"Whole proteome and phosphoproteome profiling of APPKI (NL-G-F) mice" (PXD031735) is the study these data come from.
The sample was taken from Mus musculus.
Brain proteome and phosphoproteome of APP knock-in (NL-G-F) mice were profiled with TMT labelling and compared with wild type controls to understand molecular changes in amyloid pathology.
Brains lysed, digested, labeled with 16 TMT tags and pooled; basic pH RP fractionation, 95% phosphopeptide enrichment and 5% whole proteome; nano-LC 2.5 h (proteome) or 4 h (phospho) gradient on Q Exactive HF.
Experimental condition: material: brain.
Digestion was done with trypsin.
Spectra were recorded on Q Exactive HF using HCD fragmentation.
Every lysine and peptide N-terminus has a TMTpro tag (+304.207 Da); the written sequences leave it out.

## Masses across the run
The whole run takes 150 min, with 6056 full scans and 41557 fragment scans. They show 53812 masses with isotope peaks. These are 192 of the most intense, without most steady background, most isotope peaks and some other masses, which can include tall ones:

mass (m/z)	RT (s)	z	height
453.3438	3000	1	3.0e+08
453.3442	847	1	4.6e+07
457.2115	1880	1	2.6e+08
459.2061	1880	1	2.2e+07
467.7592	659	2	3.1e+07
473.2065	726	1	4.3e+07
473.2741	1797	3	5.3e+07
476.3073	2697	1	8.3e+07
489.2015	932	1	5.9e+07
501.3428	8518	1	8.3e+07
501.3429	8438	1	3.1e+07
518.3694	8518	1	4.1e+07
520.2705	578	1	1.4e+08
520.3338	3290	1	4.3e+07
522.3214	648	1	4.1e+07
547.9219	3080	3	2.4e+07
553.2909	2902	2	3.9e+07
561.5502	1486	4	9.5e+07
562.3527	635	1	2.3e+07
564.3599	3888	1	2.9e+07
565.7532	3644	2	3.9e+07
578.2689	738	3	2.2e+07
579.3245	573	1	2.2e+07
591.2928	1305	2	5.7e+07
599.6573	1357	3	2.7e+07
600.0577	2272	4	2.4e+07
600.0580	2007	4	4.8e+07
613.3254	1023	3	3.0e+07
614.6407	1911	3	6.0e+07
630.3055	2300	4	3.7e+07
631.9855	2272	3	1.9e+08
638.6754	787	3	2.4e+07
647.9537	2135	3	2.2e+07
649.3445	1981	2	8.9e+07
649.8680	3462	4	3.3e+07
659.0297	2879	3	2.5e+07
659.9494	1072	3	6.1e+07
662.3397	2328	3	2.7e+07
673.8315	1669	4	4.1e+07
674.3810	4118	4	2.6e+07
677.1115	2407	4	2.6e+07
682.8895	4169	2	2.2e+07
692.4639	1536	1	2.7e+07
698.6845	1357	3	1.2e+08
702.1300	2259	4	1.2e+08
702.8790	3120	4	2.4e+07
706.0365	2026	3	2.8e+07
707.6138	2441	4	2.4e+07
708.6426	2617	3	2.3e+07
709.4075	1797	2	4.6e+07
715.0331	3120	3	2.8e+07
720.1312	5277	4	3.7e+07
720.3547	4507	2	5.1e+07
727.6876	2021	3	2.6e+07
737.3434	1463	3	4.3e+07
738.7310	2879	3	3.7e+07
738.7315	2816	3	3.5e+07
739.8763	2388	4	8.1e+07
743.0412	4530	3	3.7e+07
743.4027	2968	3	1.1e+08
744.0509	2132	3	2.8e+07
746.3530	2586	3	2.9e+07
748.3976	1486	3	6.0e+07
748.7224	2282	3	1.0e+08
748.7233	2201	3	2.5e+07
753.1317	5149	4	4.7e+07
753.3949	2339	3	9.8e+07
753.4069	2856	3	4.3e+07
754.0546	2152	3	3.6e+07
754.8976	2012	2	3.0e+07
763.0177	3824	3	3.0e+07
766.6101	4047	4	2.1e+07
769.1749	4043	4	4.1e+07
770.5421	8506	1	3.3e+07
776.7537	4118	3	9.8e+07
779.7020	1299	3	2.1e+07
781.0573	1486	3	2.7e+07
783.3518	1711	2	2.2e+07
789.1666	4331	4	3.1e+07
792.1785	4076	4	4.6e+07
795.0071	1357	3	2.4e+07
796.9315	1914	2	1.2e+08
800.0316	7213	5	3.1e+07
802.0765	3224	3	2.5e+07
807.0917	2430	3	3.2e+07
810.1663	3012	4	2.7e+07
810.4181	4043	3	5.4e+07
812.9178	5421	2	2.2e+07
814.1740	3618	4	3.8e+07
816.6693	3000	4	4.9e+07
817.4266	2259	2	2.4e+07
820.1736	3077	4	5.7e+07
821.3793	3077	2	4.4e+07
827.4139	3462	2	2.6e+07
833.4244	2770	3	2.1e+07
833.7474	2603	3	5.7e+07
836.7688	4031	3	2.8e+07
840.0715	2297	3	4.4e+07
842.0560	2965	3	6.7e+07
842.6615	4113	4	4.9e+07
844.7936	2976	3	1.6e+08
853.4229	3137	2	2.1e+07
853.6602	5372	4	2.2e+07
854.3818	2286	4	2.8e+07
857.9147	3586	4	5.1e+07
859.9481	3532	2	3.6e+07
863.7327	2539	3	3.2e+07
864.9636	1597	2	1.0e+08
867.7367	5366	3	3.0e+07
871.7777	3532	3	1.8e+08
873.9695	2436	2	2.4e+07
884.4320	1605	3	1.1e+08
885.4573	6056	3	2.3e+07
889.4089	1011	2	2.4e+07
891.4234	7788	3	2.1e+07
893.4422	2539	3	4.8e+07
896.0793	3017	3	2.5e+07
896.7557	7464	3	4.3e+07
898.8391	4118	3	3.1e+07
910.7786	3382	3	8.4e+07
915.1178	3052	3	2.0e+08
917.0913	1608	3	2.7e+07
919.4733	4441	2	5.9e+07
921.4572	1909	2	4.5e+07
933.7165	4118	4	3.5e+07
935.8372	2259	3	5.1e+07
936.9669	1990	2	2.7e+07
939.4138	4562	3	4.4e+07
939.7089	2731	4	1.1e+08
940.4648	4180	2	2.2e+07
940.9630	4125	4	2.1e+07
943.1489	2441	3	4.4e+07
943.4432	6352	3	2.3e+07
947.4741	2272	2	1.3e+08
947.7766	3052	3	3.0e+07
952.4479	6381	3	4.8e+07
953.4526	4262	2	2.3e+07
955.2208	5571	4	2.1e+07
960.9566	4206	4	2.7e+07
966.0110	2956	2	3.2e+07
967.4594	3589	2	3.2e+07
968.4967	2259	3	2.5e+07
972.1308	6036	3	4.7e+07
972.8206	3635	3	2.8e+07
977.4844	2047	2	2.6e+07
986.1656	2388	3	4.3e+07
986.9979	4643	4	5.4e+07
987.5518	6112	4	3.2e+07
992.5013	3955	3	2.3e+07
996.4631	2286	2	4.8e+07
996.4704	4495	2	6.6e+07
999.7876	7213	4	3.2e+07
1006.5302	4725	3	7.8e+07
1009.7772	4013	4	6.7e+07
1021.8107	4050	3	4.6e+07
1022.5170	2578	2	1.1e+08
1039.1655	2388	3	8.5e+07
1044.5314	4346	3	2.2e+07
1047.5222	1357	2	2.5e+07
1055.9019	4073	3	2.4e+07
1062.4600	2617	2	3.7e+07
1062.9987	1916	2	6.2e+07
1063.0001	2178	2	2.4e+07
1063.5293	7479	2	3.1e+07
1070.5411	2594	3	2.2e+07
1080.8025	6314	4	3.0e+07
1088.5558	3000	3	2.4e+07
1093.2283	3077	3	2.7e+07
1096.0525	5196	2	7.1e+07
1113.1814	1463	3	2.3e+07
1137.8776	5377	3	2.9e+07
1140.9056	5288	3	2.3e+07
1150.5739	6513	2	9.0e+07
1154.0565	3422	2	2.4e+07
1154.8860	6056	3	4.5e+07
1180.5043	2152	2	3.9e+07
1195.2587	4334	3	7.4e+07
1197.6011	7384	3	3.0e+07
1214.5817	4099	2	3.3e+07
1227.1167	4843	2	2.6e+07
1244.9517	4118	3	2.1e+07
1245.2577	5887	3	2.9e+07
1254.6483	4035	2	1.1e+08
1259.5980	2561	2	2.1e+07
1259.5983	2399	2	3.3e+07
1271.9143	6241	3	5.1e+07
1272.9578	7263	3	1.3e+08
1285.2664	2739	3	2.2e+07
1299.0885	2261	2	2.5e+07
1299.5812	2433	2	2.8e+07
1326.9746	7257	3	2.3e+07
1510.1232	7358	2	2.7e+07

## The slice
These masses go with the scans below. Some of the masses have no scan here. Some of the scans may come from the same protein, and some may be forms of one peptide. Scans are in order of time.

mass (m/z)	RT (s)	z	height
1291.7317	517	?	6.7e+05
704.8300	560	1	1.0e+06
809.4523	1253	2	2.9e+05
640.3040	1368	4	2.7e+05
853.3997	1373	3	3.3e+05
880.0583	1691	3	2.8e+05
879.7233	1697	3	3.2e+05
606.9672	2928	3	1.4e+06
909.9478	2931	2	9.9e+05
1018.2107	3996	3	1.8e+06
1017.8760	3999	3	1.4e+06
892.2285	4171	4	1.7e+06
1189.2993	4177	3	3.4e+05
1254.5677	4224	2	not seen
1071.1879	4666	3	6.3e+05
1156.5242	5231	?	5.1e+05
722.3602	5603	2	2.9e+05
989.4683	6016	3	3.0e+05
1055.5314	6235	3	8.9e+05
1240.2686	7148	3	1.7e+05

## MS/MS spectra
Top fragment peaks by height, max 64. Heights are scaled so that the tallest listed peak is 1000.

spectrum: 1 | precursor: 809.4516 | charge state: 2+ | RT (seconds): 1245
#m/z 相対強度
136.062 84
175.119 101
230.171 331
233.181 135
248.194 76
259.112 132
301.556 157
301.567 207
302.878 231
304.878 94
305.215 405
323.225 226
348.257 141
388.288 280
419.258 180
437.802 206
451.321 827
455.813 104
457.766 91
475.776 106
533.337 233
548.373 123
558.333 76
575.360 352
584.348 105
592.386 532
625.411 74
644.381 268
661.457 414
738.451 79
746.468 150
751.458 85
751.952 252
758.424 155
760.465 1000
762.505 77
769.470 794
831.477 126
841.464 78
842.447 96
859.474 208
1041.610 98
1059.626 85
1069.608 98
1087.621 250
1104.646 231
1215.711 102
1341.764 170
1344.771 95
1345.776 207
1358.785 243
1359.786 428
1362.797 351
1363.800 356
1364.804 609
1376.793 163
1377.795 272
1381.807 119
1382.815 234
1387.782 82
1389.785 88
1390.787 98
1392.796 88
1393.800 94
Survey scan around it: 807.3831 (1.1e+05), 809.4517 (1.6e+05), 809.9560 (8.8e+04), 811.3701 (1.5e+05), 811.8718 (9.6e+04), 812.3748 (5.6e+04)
Possible sequences:
- NRS[+79.9663]NTPIK, highly likely, 90%
Protein: Glucose-6-phosphate isomerase (Gpi, P06745)
Identified fragments: 305.215 [intact tag]; 419.258 [b1]; 451.321 [y1]; 558.333 [b2-17]; 575.360 [b2]; 644.381 [b3-98]; 661.457 [y3]; 758.424 [b4-98]; 760.465 [p-98^2]; 762.505 [y4]; 859.474 [b5-98]; 1069.608 [b7-98]

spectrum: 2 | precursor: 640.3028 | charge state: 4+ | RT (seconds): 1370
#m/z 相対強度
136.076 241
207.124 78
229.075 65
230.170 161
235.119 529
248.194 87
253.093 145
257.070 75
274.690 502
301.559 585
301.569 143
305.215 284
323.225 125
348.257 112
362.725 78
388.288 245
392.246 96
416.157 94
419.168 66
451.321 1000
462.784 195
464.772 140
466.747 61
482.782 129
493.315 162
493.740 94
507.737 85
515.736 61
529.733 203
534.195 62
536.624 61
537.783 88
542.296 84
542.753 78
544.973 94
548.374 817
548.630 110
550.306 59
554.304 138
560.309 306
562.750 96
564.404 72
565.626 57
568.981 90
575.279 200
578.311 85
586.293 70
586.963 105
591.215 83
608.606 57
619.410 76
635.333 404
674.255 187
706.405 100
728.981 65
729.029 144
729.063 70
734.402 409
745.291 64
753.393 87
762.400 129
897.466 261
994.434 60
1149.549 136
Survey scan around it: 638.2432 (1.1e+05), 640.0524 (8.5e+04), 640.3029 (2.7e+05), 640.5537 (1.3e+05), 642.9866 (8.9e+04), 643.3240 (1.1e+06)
Possible sequences:
- SEGGVYHDPHS[+79.9663]DDGTAPK picked at isotope +1, more likely than not, 75%
- SEGGVYHDPHSDDGT[+79.9663]APK picked at isotope +1, less likely, 20%
The site of the modification is ambiguous.
Protein: Cyclin-dependent kinase-like 5 (Cdkl5, Q3UTQ8)
Identified fragments, taking the likeliest candidate: 136.076 [immonium Y]; 207.124 [int PH-28]; 235.119 [int PH]; 253.093 [int HD]; 274.690 [y2^2]; 305.215 [intact tag]; 392.246 [b1]; 416.157 [int YHD]; 451.321 [y1]; 548.374 [y2]; 575.279 [b8^2]; 578.311 [b3]; 608.606 [y13^3]; 619.410 [y3]; 635.333 [b4]; 706.405 [a5]; 734.402 [b5]; 897.466 [b6]; 1149.549 [b8]

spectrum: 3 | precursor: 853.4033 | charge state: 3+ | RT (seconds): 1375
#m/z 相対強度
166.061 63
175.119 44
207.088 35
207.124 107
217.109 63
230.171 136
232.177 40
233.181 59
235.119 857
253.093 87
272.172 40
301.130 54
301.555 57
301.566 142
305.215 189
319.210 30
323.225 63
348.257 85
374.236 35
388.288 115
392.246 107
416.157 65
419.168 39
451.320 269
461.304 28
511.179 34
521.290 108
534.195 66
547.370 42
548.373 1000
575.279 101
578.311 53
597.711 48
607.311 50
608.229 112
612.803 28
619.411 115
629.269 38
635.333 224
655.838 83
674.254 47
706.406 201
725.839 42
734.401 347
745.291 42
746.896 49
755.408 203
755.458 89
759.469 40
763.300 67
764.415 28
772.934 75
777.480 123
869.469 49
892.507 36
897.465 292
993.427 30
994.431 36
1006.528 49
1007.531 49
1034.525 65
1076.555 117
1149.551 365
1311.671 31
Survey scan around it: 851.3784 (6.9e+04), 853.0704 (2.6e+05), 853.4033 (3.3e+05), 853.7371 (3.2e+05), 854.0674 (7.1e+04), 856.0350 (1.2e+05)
Possible sequences:
- SEGGVYHDPHS[+79.9663]DDGTAPK picked at isotope +1, almost certain, 99%
Protein: Cyclin-dependent kinase-like 5 (Cdkl5, Q3UTQ8)
Identified fragments: 207.124 [int PH-28]; 235.119 [int PH]; 253.093 [int HD]; 301.130 [int YH]; 305.215 [intact tag]; 392.246 [b1]; 416.157 [int YHD]; 451.320 [y1]; 521.290 [b2]; 548.373 [y2]; 575.279 [b8^2]; 578.311 [b3]; 607.311 [y9-98^2]; 619.411 [y3]; 635.333 [b4]; 655.838 [y10-98^2]; 706.406 [a5]; 734.401 [b5]; 759.469 [y5-18]; 777.480 [y5]; 869.469 [a6]; 892.507 [y6]; 897.465 [b6]; 1006.528 [a7]; 1007.531 [y7]; 1034.525 [b7]; 1076.555 [y8-98]; 1149.551 [b8]

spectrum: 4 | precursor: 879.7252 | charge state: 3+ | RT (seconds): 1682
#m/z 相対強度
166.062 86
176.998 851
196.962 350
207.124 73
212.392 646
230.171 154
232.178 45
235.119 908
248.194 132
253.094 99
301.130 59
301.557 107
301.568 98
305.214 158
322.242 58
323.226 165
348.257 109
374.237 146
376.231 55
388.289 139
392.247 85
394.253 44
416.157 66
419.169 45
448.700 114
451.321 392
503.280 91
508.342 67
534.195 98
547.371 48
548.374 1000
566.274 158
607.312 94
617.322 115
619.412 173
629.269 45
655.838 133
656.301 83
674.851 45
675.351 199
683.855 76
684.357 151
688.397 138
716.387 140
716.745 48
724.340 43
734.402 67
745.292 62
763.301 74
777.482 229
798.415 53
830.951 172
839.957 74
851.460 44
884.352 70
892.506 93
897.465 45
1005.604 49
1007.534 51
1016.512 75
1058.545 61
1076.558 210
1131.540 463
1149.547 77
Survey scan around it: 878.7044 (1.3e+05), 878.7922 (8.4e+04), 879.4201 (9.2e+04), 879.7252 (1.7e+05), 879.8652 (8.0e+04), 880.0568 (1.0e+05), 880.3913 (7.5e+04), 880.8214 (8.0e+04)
Possible sequences:
- S[+79.9663]EGGVYHDPHS[+79.9663]DDGTAPK, almost certain, 99%
Protein: Cyclin-dependent kinase-like 5 (Cdkl5, Q3UTQ8)
Identified fragments: 305.214 [intact tag]; 416.157 [int YHD]; 451.321 [y1]; 503.280 [b2-98]; 548.374 [y2]; 566.274 [b8-98^2]; 607.312 [y9-98^2]; 617.322 [b4-98]; 619.412 [y3]; 655.838 [y10-98^2]; 656.301 [y9^2]; 716.387 [b5-98]; 777.482 [y5]; 892.506 [y6]; 1007.534 [y7]; 1016.512 [b7-98]; 1076.558 [y8-98]; 1131.540 [b8-98]

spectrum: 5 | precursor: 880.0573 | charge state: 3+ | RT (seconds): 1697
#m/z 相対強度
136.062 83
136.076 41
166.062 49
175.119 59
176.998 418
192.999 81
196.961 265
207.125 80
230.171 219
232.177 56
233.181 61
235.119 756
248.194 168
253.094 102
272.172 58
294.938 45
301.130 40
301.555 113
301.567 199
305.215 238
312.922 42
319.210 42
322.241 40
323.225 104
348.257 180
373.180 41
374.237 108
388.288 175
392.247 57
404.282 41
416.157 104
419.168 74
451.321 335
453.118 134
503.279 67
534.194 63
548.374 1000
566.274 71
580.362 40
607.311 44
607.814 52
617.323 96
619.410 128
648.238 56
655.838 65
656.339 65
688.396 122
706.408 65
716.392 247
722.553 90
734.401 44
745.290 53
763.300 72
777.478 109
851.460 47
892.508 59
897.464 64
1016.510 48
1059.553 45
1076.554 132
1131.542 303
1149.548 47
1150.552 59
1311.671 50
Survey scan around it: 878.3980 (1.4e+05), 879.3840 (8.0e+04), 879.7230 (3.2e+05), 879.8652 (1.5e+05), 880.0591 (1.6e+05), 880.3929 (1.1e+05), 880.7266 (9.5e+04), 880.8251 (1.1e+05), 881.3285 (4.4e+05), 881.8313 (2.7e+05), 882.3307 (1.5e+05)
Possible sequences:
- S[+79.9663]EGGVYHDPHS[+79.9663]DDGTAPK picked at isotope +1, almost certain, 99%
Protein: Cyclin-dependent kinase-like 5 (Cdkl5, Q3UTQ8)
Identified fragments: 136.076 [immonium Y]; 305.215 [intact tag]; 416.157 [int YHD]; 451.321 [y1]; 503.279 [b2-98]; 548.374 [y2]; 566.274 [b8-98^2]; 607.311 [y9-98^2]; 607.814 [y9-98^2 M+1]; 617.323 [b4-98]; 619.410 [y3]; 655.838 [y10-98^2]; 656.339 [y10-98^2 M+1]; 716.392 [b5-98]; 777.478 [y5]; 892.508 [y6]; 1016.510 [b7-98]; 1076.554 [y8-98]; 1131.542 [b8-98]

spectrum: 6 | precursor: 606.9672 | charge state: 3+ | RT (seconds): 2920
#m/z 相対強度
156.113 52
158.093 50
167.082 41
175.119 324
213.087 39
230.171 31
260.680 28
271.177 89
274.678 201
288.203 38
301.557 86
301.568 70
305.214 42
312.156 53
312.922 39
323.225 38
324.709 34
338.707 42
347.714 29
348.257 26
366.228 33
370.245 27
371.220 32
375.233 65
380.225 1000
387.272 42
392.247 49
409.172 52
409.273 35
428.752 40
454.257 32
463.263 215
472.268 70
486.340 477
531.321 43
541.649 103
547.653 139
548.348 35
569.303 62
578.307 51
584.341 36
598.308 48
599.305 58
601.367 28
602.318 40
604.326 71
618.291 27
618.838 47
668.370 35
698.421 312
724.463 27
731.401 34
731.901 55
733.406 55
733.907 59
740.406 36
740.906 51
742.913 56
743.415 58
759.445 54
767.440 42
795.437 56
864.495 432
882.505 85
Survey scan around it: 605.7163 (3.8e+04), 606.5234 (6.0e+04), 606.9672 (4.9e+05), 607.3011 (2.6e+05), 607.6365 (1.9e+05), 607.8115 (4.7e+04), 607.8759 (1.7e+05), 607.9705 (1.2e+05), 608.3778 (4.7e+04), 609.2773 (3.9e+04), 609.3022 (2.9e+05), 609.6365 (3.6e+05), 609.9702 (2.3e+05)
Possible sequences:
- SRQT[+79.9663]PS[+79.9663]PDVVLR, almost certain, 99%
Protein: LIM and calponin homology domains-containing protein 1 (Limch1, Q3UH68)
Identified fragments: 158.093 [y1-17]; 175.119 [y1]; 213.087 [int PD]; 271.177 [y2-17]; 274.678 [b2^2]; 288.203 [y2]; 305.214 [intact tag]; 312.156 [int PDV]; 338.707 [b3^2]; 370.245 [y3-17]; 380.225 [b4-98^2]; 387.272 [y3]; 392.247 [b1]; 428.752 [b5-98^2]; 486.340 [y4]; 531.321 [b2-17]; 548.348 [b2]; 584.341 [y5-17]; 601.367 [y5]; 618.291 [b8-98^2]; 698.421 [y6]; 759.445 [b4-98]; 767.440 [y7-98]; 864.495 [y8-98]

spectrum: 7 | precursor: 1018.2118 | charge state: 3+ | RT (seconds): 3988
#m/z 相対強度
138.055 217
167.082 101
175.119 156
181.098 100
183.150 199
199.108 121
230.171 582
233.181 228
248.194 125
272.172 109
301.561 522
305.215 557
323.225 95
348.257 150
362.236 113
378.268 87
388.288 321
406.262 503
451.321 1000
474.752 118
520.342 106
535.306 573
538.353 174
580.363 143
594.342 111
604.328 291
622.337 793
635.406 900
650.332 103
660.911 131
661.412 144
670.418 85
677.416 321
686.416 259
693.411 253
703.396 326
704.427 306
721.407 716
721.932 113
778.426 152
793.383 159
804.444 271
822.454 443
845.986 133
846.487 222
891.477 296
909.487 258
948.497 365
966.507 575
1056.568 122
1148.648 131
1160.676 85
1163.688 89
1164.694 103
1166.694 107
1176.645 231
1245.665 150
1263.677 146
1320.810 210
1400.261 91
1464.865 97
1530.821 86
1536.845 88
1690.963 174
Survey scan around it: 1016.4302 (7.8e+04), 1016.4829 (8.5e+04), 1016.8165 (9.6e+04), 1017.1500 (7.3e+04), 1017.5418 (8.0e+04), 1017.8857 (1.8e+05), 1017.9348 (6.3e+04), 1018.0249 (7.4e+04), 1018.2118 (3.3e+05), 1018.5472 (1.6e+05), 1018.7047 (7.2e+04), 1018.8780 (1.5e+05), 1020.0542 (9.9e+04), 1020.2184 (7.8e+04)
Possible sequences:
- TESVTSGPLSPEGSPSKS[+79.9663]PSK picked at isotope +1, highly likely, 95%
Protein: Beta-adducin (Add2, Q9QYB8)
Identified fragments: 305.215 [intact tag]; 378.268 [a1]; 406.262 [b1]; 451.321 [y1]; 520.342 [y2-18]; 535.306 [b2]; 538.353 [y2]; 594.342 [a3]; 604.328 [b3-18]; 622.337 [b3]; 635.406 [y3]; 660.911 [y7-98^2]; 661.412 [y7-98^2 M+1]; 693.411 [a4]; 703.396 [b4-18]; 704.427 [y4-98]; 721.407 [b4]; 804.444 [b5-18]; 822.454 [b5]; 845.986 [y11-98^2]; 846.487 [y11-98^2 M+1]; 891.477 [b6-18]; 909.487 [b6]; 948.497 [b7-18]; 966.507 [b7]; 1148.648 [a9]; 1176.645 [b9]; 1245.665 [b10-18]; 1263.677 [b10]; 1320.810 [y7-98]; 1464.865 [y9-98]; 1690.963 [y11-98]

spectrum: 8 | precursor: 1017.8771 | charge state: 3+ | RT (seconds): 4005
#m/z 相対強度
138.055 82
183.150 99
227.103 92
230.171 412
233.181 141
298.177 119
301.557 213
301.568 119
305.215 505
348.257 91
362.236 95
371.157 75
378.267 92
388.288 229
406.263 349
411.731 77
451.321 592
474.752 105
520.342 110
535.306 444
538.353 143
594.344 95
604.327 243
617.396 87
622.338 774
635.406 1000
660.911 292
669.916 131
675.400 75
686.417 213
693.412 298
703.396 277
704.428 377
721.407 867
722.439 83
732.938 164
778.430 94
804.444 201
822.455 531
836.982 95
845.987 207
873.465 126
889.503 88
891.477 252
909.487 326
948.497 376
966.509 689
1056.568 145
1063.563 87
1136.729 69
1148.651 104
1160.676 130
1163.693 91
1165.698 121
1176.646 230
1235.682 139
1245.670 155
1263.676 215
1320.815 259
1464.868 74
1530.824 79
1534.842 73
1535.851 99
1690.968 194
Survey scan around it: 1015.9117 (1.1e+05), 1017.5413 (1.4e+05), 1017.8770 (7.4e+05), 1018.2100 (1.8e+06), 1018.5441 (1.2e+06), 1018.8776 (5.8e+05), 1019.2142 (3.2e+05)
Possible sequences:
- TESVTSGPLSPEGSPSKS[+79.9663]PSK, highly likely, 85%
- TESVTSGPLSPEGS[+79.9663]PSKSPSK, less likely, 5%
- TESVTSGPLSPEGSPS[+79.9663]KSPSK, less likely, 5%
The site of the modification is ambiguous.
Protein: Beta-adducin (Add2, Q9QYB8)
Identified fragments, taking the likeliest candidate: 227.103 [int PE]; 298.177 [int PLS]; 305.215 [intact tag]; 371.157 [int SPEG]; 378.267 [a1]; 406.263 [b1]; 451.321 [y1]; 520.342 [y2-18]; 535.306 [b2]; 538.353 [y2]; 594.344 [a3]; 604.327 [b3-18]; 617.396 [y3-18]; 622.338 [b3]; 635.406 [y3]; 660.911 [y7-98^2]; 693.412 [a4]; 703.396 [b4-18]; 704.428 [y4-98]; 721.407 [b4]; 732.938 [y9-98^2]; 804.444 [b5-18]; 822.455 [b5]; 845.987 [y11-98^2]; 889.503 [y12-98^2]; 891.477 [b6-18]; 909.487 [b6]; 948.497 [b7-18]; 966.509 [b7]; 1063.563 [b8]; 1136.729 [y5-98]; 1148.651 [a9]; 1176.646 [b9]; 1235.682 [a10]; 1245.670 [b10-18]; 1263.676 [b10]; 1320.815 [y7-98]; 1464.868 [y9-98]; 1690.968 [y11-98]

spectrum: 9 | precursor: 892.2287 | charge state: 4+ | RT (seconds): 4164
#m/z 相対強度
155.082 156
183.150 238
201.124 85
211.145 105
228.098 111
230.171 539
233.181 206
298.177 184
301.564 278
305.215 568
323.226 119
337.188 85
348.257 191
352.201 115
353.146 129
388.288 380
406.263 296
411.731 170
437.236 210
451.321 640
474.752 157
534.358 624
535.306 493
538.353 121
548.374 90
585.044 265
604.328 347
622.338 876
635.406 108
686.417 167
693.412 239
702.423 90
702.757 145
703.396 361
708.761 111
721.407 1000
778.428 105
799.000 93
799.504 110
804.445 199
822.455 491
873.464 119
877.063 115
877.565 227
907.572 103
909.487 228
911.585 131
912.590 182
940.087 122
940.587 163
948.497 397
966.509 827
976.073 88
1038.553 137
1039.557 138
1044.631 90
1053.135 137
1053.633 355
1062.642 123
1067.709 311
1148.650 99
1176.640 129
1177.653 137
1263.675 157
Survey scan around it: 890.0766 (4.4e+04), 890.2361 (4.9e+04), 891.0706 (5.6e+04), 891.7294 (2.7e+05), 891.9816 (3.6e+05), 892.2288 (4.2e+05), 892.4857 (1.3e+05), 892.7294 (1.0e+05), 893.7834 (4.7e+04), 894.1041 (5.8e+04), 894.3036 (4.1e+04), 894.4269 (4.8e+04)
Possible sequences:
- TESVTSGPLSPEGS[+79.9663]PSKS[+79.9663]PSKK picked at isotope +2, more likely than not, 80%
- TESVTSGPLSPEGS[+79.9663]PS[+79.9663]KSPSKK picked at isotope +2, less likely, 10%
The site of the modification is ambiguous.
Protein: Beta-adducin (Add2, Q9QYB8)
Identified fragments, taking the likeliest candidate: 155.082 [int GP]; 183.150 [int PL-28]; 201.124 [int VT]; 211.145 [int PL]; 298.177 [int PLS]; 305.215 [intact tag]; 406.263 [b1]; 451.321 [y1]; 534.358 [y4^2]; 535.306 [b2]; 604.328 [b3-18]; 622.338 [b3]; 693.412 [a4]; 703.396 [b4-18]; 721.407 [b4]; 804.445 [b5-18]; 822.455 [b5]; 877.063 [y8-98^2]; 877.565 [y8-98^2 M+1]; 909.487 [b6]; 948.497 [y18^3]; 966.509 [b7]; 1067.709 [y4]; 1148.650 [a9]; 1176.640 [b9]; 1177.653 [b9 M+1]; 1263.675 [b10]

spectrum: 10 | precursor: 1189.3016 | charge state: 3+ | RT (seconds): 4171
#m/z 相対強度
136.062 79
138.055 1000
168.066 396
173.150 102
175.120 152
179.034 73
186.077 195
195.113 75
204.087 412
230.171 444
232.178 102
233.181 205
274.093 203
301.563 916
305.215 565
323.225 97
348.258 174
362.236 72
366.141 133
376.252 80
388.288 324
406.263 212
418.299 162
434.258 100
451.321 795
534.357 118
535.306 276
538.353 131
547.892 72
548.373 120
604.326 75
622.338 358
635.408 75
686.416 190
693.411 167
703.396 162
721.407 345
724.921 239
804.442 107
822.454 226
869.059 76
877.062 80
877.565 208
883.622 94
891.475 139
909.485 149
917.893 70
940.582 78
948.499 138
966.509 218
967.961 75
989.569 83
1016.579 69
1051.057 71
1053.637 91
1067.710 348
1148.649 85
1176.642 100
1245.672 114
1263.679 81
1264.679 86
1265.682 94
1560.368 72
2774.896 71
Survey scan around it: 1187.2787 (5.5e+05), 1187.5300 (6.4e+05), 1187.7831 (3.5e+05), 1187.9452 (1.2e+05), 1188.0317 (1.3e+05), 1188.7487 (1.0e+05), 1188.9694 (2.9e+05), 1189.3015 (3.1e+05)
Possible sequences:
- TESVTSGPLSPEGS[+79.9663]PSKS[+79.9663]PSKK picked at isotope +2, more likely than not, 70%
- TESVTSGPLSPEGS[+79.9663]PS[+79.9663]KSPSKK picked at isotope +2, less likely, 15%
- TESVTSGPLS[+79.9663]PEGSPSKS[+79.9663]PSKK picked at isotope +2, less likely, 10%
The site of the modification is ambiguous.
Protein: Beta-adducin (Add2, Q9QYB8)
Identified fragments, taking the likeliest candidate: 305.215 [intact tag]; 406.263 [b1]; 451.321 [y1]; 534.357 [y4^2]; 535.306 [b2]; 604.326 [b3-18]; 622.338 [b3]; 693.411 [a4]; 703.396 [b4-18]; 721.407 [b4]; 804.442 [b5-18]; 822.454 [b5]; 877.062 [y8-98^2]; 877.565 [y8-98^2 M+1]; 883.622 [y2]; 891.475 [b6-18]; 909.485 [b6]; 948.499 [b7-18]; 966.509 [b7]; 1067.710 [y4]; 1148.649 [a9]; 1176.642 [b9]; 1245.672 [b10-18]; 1263.679 [b10]; 1264.679 [b10 M+1]; 1265.682 [b10 M+2]

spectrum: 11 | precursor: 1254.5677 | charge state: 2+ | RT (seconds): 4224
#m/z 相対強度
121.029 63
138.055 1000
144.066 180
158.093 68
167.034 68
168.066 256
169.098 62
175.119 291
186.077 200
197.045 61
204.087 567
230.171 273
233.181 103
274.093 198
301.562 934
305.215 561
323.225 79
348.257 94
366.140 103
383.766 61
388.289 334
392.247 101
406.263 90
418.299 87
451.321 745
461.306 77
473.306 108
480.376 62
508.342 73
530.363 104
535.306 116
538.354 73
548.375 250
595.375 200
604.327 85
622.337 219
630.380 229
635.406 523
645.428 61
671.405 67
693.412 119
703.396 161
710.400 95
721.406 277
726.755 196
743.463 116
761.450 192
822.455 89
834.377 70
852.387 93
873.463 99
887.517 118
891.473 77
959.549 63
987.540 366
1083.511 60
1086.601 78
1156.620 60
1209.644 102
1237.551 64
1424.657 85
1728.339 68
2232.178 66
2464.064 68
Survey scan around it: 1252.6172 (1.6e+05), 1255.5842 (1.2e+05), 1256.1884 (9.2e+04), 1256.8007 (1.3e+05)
Against scan 8, this peptide measures about 543.49 Da lighter. Recurring here: that scan's b1, b2, b3, b4, b5, y1, y2 and y3.
Possible sequences:
- TESVTS[+79.9663]GPLS[+79.9663]PEGS[+79.9663]PSK, highly likely, 95%
Protein: Beta-adducin (Add2, Q9QYB8)
Identified fragments: 305.215 [intact tag]; 406.263 [b1]; 451.321 [y1]; 535.306 [b2]; 538.354 [y2]; 604.327 [b3-18]; 622.337 [b3]; 635.406 [y3]; 693.412 [a4]; 703.396 [b4-18]; 721.406 [b4]; 761.450 [y5-98]; 822.455 [b5]; 891.473 [b6-98]; 987.540 [y7-98]

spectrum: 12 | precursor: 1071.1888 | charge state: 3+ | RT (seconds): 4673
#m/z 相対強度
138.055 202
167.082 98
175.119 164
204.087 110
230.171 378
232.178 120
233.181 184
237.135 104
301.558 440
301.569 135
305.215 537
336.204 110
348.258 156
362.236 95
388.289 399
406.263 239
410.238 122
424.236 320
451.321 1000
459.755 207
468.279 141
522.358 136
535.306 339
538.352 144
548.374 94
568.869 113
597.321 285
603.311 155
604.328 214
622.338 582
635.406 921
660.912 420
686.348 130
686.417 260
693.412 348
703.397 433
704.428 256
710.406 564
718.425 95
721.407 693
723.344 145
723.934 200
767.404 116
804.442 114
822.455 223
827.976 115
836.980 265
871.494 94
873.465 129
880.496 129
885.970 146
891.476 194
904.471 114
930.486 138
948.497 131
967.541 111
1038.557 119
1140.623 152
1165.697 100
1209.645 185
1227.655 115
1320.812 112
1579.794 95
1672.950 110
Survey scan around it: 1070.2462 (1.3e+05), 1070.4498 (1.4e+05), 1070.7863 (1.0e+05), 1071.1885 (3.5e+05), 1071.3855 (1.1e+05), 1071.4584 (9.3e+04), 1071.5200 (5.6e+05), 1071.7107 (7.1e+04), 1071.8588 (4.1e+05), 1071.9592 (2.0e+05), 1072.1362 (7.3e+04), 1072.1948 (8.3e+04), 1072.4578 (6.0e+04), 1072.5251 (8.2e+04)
Against scan 8, the neutral mass is about 159.94 Da heavier. Recurring here: that scan's b1, b2, b3, b4, b5, y1, y2 and y3.
Possible sequences:
- TESVTS[+79.9663]GPLSPEGS[+79.9663]PSKS[+79.9663]PSK, about even, 60%
- TESVTSGPLS[+79.9663]PEGS[+79.9663]PSKS[+79.9663]PSK, less likely, 35%
- TESVTS[+79.9663]GPLS[+79.9663]PEGSPSKS[+79.9663]PSK, less likely, 5%
The site of the modification is ambiguous.
Protein: Beta-adducin (Add2, Q9QYB8)
Identified fragments, taking the likeliest candidate: 305.215 [intact tag]; 406.263 [b1]; 451.321 [y1]; 535.306 [b2]; 538.352 [y2]; 568.869 [y5-98^2]; 604.328 [b3-18]; 622.338 [b3]; 635.406 [y3]; 660.912 [y7-98^2]; 693.412 [a4]; 703.397 [b4-18]; 704.428 [y4-98]; 721.407 [b4]; 804.442 [b5-18]; 822.455 [b5]; 885.970 [y11-98^2]; 891.476 [b6-98]; 948.497 [b7-98]; 1320.812 [y7-98]

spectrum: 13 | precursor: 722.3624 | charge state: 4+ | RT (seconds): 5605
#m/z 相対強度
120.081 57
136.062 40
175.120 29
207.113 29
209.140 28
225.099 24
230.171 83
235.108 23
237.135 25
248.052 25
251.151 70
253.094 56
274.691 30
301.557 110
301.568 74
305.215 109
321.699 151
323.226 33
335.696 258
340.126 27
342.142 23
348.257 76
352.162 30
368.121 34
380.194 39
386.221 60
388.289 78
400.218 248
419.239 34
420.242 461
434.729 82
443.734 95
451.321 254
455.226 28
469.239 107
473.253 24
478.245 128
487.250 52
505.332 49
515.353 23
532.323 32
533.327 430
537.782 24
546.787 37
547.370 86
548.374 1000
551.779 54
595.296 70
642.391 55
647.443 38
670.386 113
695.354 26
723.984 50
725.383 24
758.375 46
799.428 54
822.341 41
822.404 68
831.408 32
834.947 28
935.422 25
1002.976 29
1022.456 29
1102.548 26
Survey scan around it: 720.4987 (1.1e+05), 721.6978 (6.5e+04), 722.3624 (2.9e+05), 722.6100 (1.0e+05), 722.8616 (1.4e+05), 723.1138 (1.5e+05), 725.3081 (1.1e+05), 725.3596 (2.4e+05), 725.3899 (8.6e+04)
Possible sequences:
- DLHES[+79.9663]SFSLSGSQIDDHVPK, about even, 50%
- DLHESS[+79.9663]FSLSGSQIDDHVPK, about even, 40%
- DLHESSFS[+79.9663]LSGSQIDDHVPK, less likely, 5%
The site of the modification is ambiguous.
Protein: Dihydropyrimidinase-related protein 5 (Dpysl5, Q9EQF6)
Identified fragments, taking the likeliest candidate: 120.081 [immonium F]; 207.113 [int SF-28]; 209.140 [int HV-28]; 225.099 [int DH-28]; 235.108 [int SF]; 237.135 [int HV]; 251.151 [int LH]; 253.094 [int DH]; 274.691 [y2^2]; 305.215 [intact tag]; 335.696 [b3^2]; 352.162 [int DHV]; 368.121 [int DDH]; 380.194 [int LHE]; 400.218 [b4^2]; 419.239 [y8^3]; 420.242 [b1]; 434.729 [b5-98^2]; 451.321 [y1]; 478.245 [b6-98^2]; 505.332 [a2]; 533.327 [b2]; 548.374 [y2]; 551.779 [b7-98^2]; 595.296 [b8-98^2]; 642.391 [a3]; 647.443 [y3]; 670.386 [b3]; 695.354 [b10-98^2]; 799.428 [b4]; 831.408 [b13-98^2]; 834.947 [y13-18^2]; 1002.976 [b16-98^2]; 1102.548 [b7-98]

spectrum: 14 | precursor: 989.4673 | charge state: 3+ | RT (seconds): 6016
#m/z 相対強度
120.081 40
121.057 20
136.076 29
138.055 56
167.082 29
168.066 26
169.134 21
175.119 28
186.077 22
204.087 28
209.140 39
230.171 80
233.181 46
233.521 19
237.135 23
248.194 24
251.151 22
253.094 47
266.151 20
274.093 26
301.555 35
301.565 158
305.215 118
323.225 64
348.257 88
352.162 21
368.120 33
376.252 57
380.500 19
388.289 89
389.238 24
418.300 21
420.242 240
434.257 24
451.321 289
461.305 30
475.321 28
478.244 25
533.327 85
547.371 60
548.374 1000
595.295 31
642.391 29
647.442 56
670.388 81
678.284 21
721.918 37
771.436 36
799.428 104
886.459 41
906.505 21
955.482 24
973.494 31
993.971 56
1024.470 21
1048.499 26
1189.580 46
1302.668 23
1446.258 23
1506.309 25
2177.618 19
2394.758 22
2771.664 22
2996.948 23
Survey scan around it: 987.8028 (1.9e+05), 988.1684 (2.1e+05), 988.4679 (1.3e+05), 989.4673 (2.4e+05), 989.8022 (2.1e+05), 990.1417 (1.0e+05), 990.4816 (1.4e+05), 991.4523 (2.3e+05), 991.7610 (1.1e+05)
Possible sequences:
- DLHESSFS[+79.9663]LSGS[+79.9663]QIDDHVPK, about even, 40%
- DLHESSFS[+79.9663]LS[+79.9663]GSQIDDHVPK, less likely, 35%
- DLHESS[+79.9663]FSLSGS[+79.9663]QIDDHVPK, less likely, 10%
- DLHESS[+79.9663]FSLS[+79.9663]GSQIDDHVPK, less likely, 10%
The site of the modification is ambiguous.
Protein: Dihydropyrimidinase-related protein 5 (Dpysl5, Q9EQF6)
Identified fragments, taking the likeliest candidate: 120.081 [immonium F]; 209.140 [int HV-28]; 237.135 [int HV]; 251.151 [int LH]; 253.094 [int DH]; 305.215 [intact tag]; 352.162 [int DHV]; 368.120 [int S[+79.9663]LS]; 420.242 [b1]; 451.321 [y1]; 478.244 [b6-18^2]; 533.327 [b2]; 548.374 [y2]; 595.295 [b8-98^2]; 642.391 [a3]; 647.442 [y3]; 670.388 [b3]; 771.436 [a4]; 799.428 [b4]; 886.459 [b5]; 955.482 [b6-18]; 973.494 [b6]; 1189.580 [b8-98]; 1302.668 [b9-98]

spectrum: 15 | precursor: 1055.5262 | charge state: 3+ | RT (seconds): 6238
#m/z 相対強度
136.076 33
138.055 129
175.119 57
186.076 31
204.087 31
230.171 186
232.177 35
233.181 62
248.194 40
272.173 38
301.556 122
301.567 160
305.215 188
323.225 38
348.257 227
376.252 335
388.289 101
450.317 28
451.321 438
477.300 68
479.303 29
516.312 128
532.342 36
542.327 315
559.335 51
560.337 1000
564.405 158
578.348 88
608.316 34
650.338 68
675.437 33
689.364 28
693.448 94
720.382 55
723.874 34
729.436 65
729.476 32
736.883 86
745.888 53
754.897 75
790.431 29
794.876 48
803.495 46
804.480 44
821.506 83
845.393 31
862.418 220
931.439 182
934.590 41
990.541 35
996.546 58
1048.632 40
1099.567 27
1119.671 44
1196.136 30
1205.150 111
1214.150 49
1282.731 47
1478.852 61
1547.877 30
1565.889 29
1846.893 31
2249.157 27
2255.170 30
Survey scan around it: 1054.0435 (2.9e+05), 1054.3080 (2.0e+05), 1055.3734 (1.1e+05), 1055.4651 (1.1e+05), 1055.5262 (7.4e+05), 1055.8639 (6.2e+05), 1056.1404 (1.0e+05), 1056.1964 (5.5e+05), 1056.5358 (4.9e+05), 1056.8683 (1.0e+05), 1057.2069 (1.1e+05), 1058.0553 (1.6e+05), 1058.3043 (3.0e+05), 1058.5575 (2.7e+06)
Possible sequences:
- ATT[+79.9663]PPNQGRPDS[+79.9663]PVYANLQELK, almost certain, 99%
Protein: Rho GTPase-activating protein 12 (Arhgap12, Q8C0D4)
Identified fragments: 136.076 [immonium Y]; 305.215 [intact tag]; 348.257 [a1]; 376.252 [b1]; 451.321 [y1]; 477.300 [b2]; 516.312 [y6-17^2]; 560.337 [y7^2]; 564.405 [y2]; 650.338 [int PPNQGR]; 675.437 [y3-18]; 693.448 [y3]; 794.876 [b12-98^2]; 803.495 [y4-18]; 804.480 [y4-17]; 821.506 [y4]; 934.590 [y5]; 996.546 [b7-98]; 1048.632 [y6]; 1119.671 [y7]; 1205.150 [y19-98^2]; 1282.731 [y8]; 1478.852 [y10]; 1547.877 [y11-98]

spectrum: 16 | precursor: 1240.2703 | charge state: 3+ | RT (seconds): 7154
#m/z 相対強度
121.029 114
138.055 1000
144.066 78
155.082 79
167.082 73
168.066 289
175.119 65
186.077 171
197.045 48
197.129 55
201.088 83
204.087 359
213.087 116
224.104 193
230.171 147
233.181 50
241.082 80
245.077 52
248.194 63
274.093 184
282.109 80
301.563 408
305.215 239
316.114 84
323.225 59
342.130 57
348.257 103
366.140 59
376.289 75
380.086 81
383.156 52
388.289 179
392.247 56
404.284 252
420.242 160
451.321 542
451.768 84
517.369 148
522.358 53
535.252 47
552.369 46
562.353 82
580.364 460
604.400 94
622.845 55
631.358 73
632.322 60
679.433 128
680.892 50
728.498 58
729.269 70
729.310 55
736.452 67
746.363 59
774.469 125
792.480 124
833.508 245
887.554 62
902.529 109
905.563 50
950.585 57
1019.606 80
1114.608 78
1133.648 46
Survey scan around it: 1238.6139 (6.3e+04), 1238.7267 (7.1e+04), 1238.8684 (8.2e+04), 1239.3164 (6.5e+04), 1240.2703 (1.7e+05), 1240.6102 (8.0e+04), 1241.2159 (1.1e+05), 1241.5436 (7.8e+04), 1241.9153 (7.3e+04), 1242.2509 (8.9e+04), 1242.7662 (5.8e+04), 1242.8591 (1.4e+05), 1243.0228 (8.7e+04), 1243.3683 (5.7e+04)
Possible sequences:
- VLSSTINNQVAEADEAAEEETPDS[+79.9663]PGVEK picked at isotope +1, almost certain, 98%
Protein: Rho GTPase-activating protein 12 (Arhgap12, Q8C0D4)
Identified fragments: 305.215 [intact tag]; 316.114 [int EAD]; 376.289 [a1]; 380.086 [int PDS[+79.9663]]; 404.284 [b1]; 451.321 [y1]; 451.768 [y6-98^2]; 517.369 [b2]; 562.353 [y2-18]; 580.364 [y2]; 604.400 [b3]; 679.433 [y3]; 736.452 [y4]; 774.469 [b5-18]; 792.480 [b5]; 833.508 [y5]; 887.554 [b6-18]; 902.529 [y6-98]; 905.563 [b6]; 1019.606 [b7]; 1114.608 [y8-98]; 1133.648 [b8]

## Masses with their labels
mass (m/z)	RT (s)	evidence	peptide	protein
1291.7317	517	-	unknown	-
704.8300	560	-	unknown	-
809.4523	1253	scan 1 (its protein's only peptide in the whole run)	NRS[+79.9663]NTPIK	Gpi (rests on one peptide)
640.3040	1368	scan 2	SEGGVYHDPHS[+79.9663]DDGTAPK picked at isotope +1 (site uncertain)	Cdkl5
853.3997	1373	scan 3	SEGGVYHDPHS[+79.9663]DDGTAPK picked at isotope +1	Cdkl5
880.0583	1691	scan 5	S[+79.9663]EGGVYHDPHS[+79.9663]DDGTAPK picked at isotope +1	Cdkl5
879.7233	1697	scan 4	S[+79.9663]EGGVYHDPHS[+79.9663]DDGTAPK	Cdkl5
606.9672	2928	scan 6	SRQT[+79.9663]PS[+79.9663]PDVVLR	Limch1
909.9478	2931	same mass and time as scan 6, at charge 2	SRQT[+79.9663]PS[+79.9663]PDVVLR	Limch1
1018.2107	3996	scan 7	TESVTSGPLSPEGSPSKS[+79.9663]PSK picked at isotope +1	Add2
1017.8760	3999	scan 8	TESVTSGPLSPEGSPSKS[+79.9663]PSK (site uncertain)	Add2
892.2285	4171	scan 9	TESVTSGPLSPEGS[+79.9663]PSKS[+79.9663]PSKK picked at isotope +2 (site uncertain)	Add2
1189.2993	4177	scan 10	TESVTSGPLSPEGS[+79.9663]PSKS[+79.9663]PSKK picked at isotope +2 (site uncertain)	Add2
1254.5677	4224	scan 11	TESVTS[+79.9663]GPLS[+79.9663]PEGS[+79.9663]PSK	Add2
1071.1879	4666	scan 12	TESVTS[+79.9663]GPLSPEGS[+79.9663]PSKS[+79.9663]PSK (site uncertain)	Add2
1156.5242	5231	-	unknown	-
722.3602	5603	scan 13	DLHES[+79.9663]SFSLSGSQIDDHVPK (site uncertain)	Dpysl5
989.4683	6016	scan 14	DLHESSFS[+79.9663]LSGS[+79.9663]QIDDHVPK (site uncertain)	Dpysl5
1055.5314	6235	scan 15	ATT[+79.9663]PPNQGRPDS[+79.9663]PVYANLQELK	Arhgap12
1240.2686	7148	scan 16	VLSSTINNQVAEADEAAEEETPDS[+79.9663]PGVEK picked at isotope +1	Arhgap12

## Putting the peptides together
- Scans 7, 8, 9, 10, 11 and 12: 3 peptides of Beta-adducin (Add2, Q9QYB8). These scans cover residues 683-704 of its 725 residues.
- Scans 15 and 16: 2 peptides of Rho GTPase-activating protein 12 (Arhgap12, Q8C0D4). These scans cover residues 227-248 and 561-589 of its 838 residues.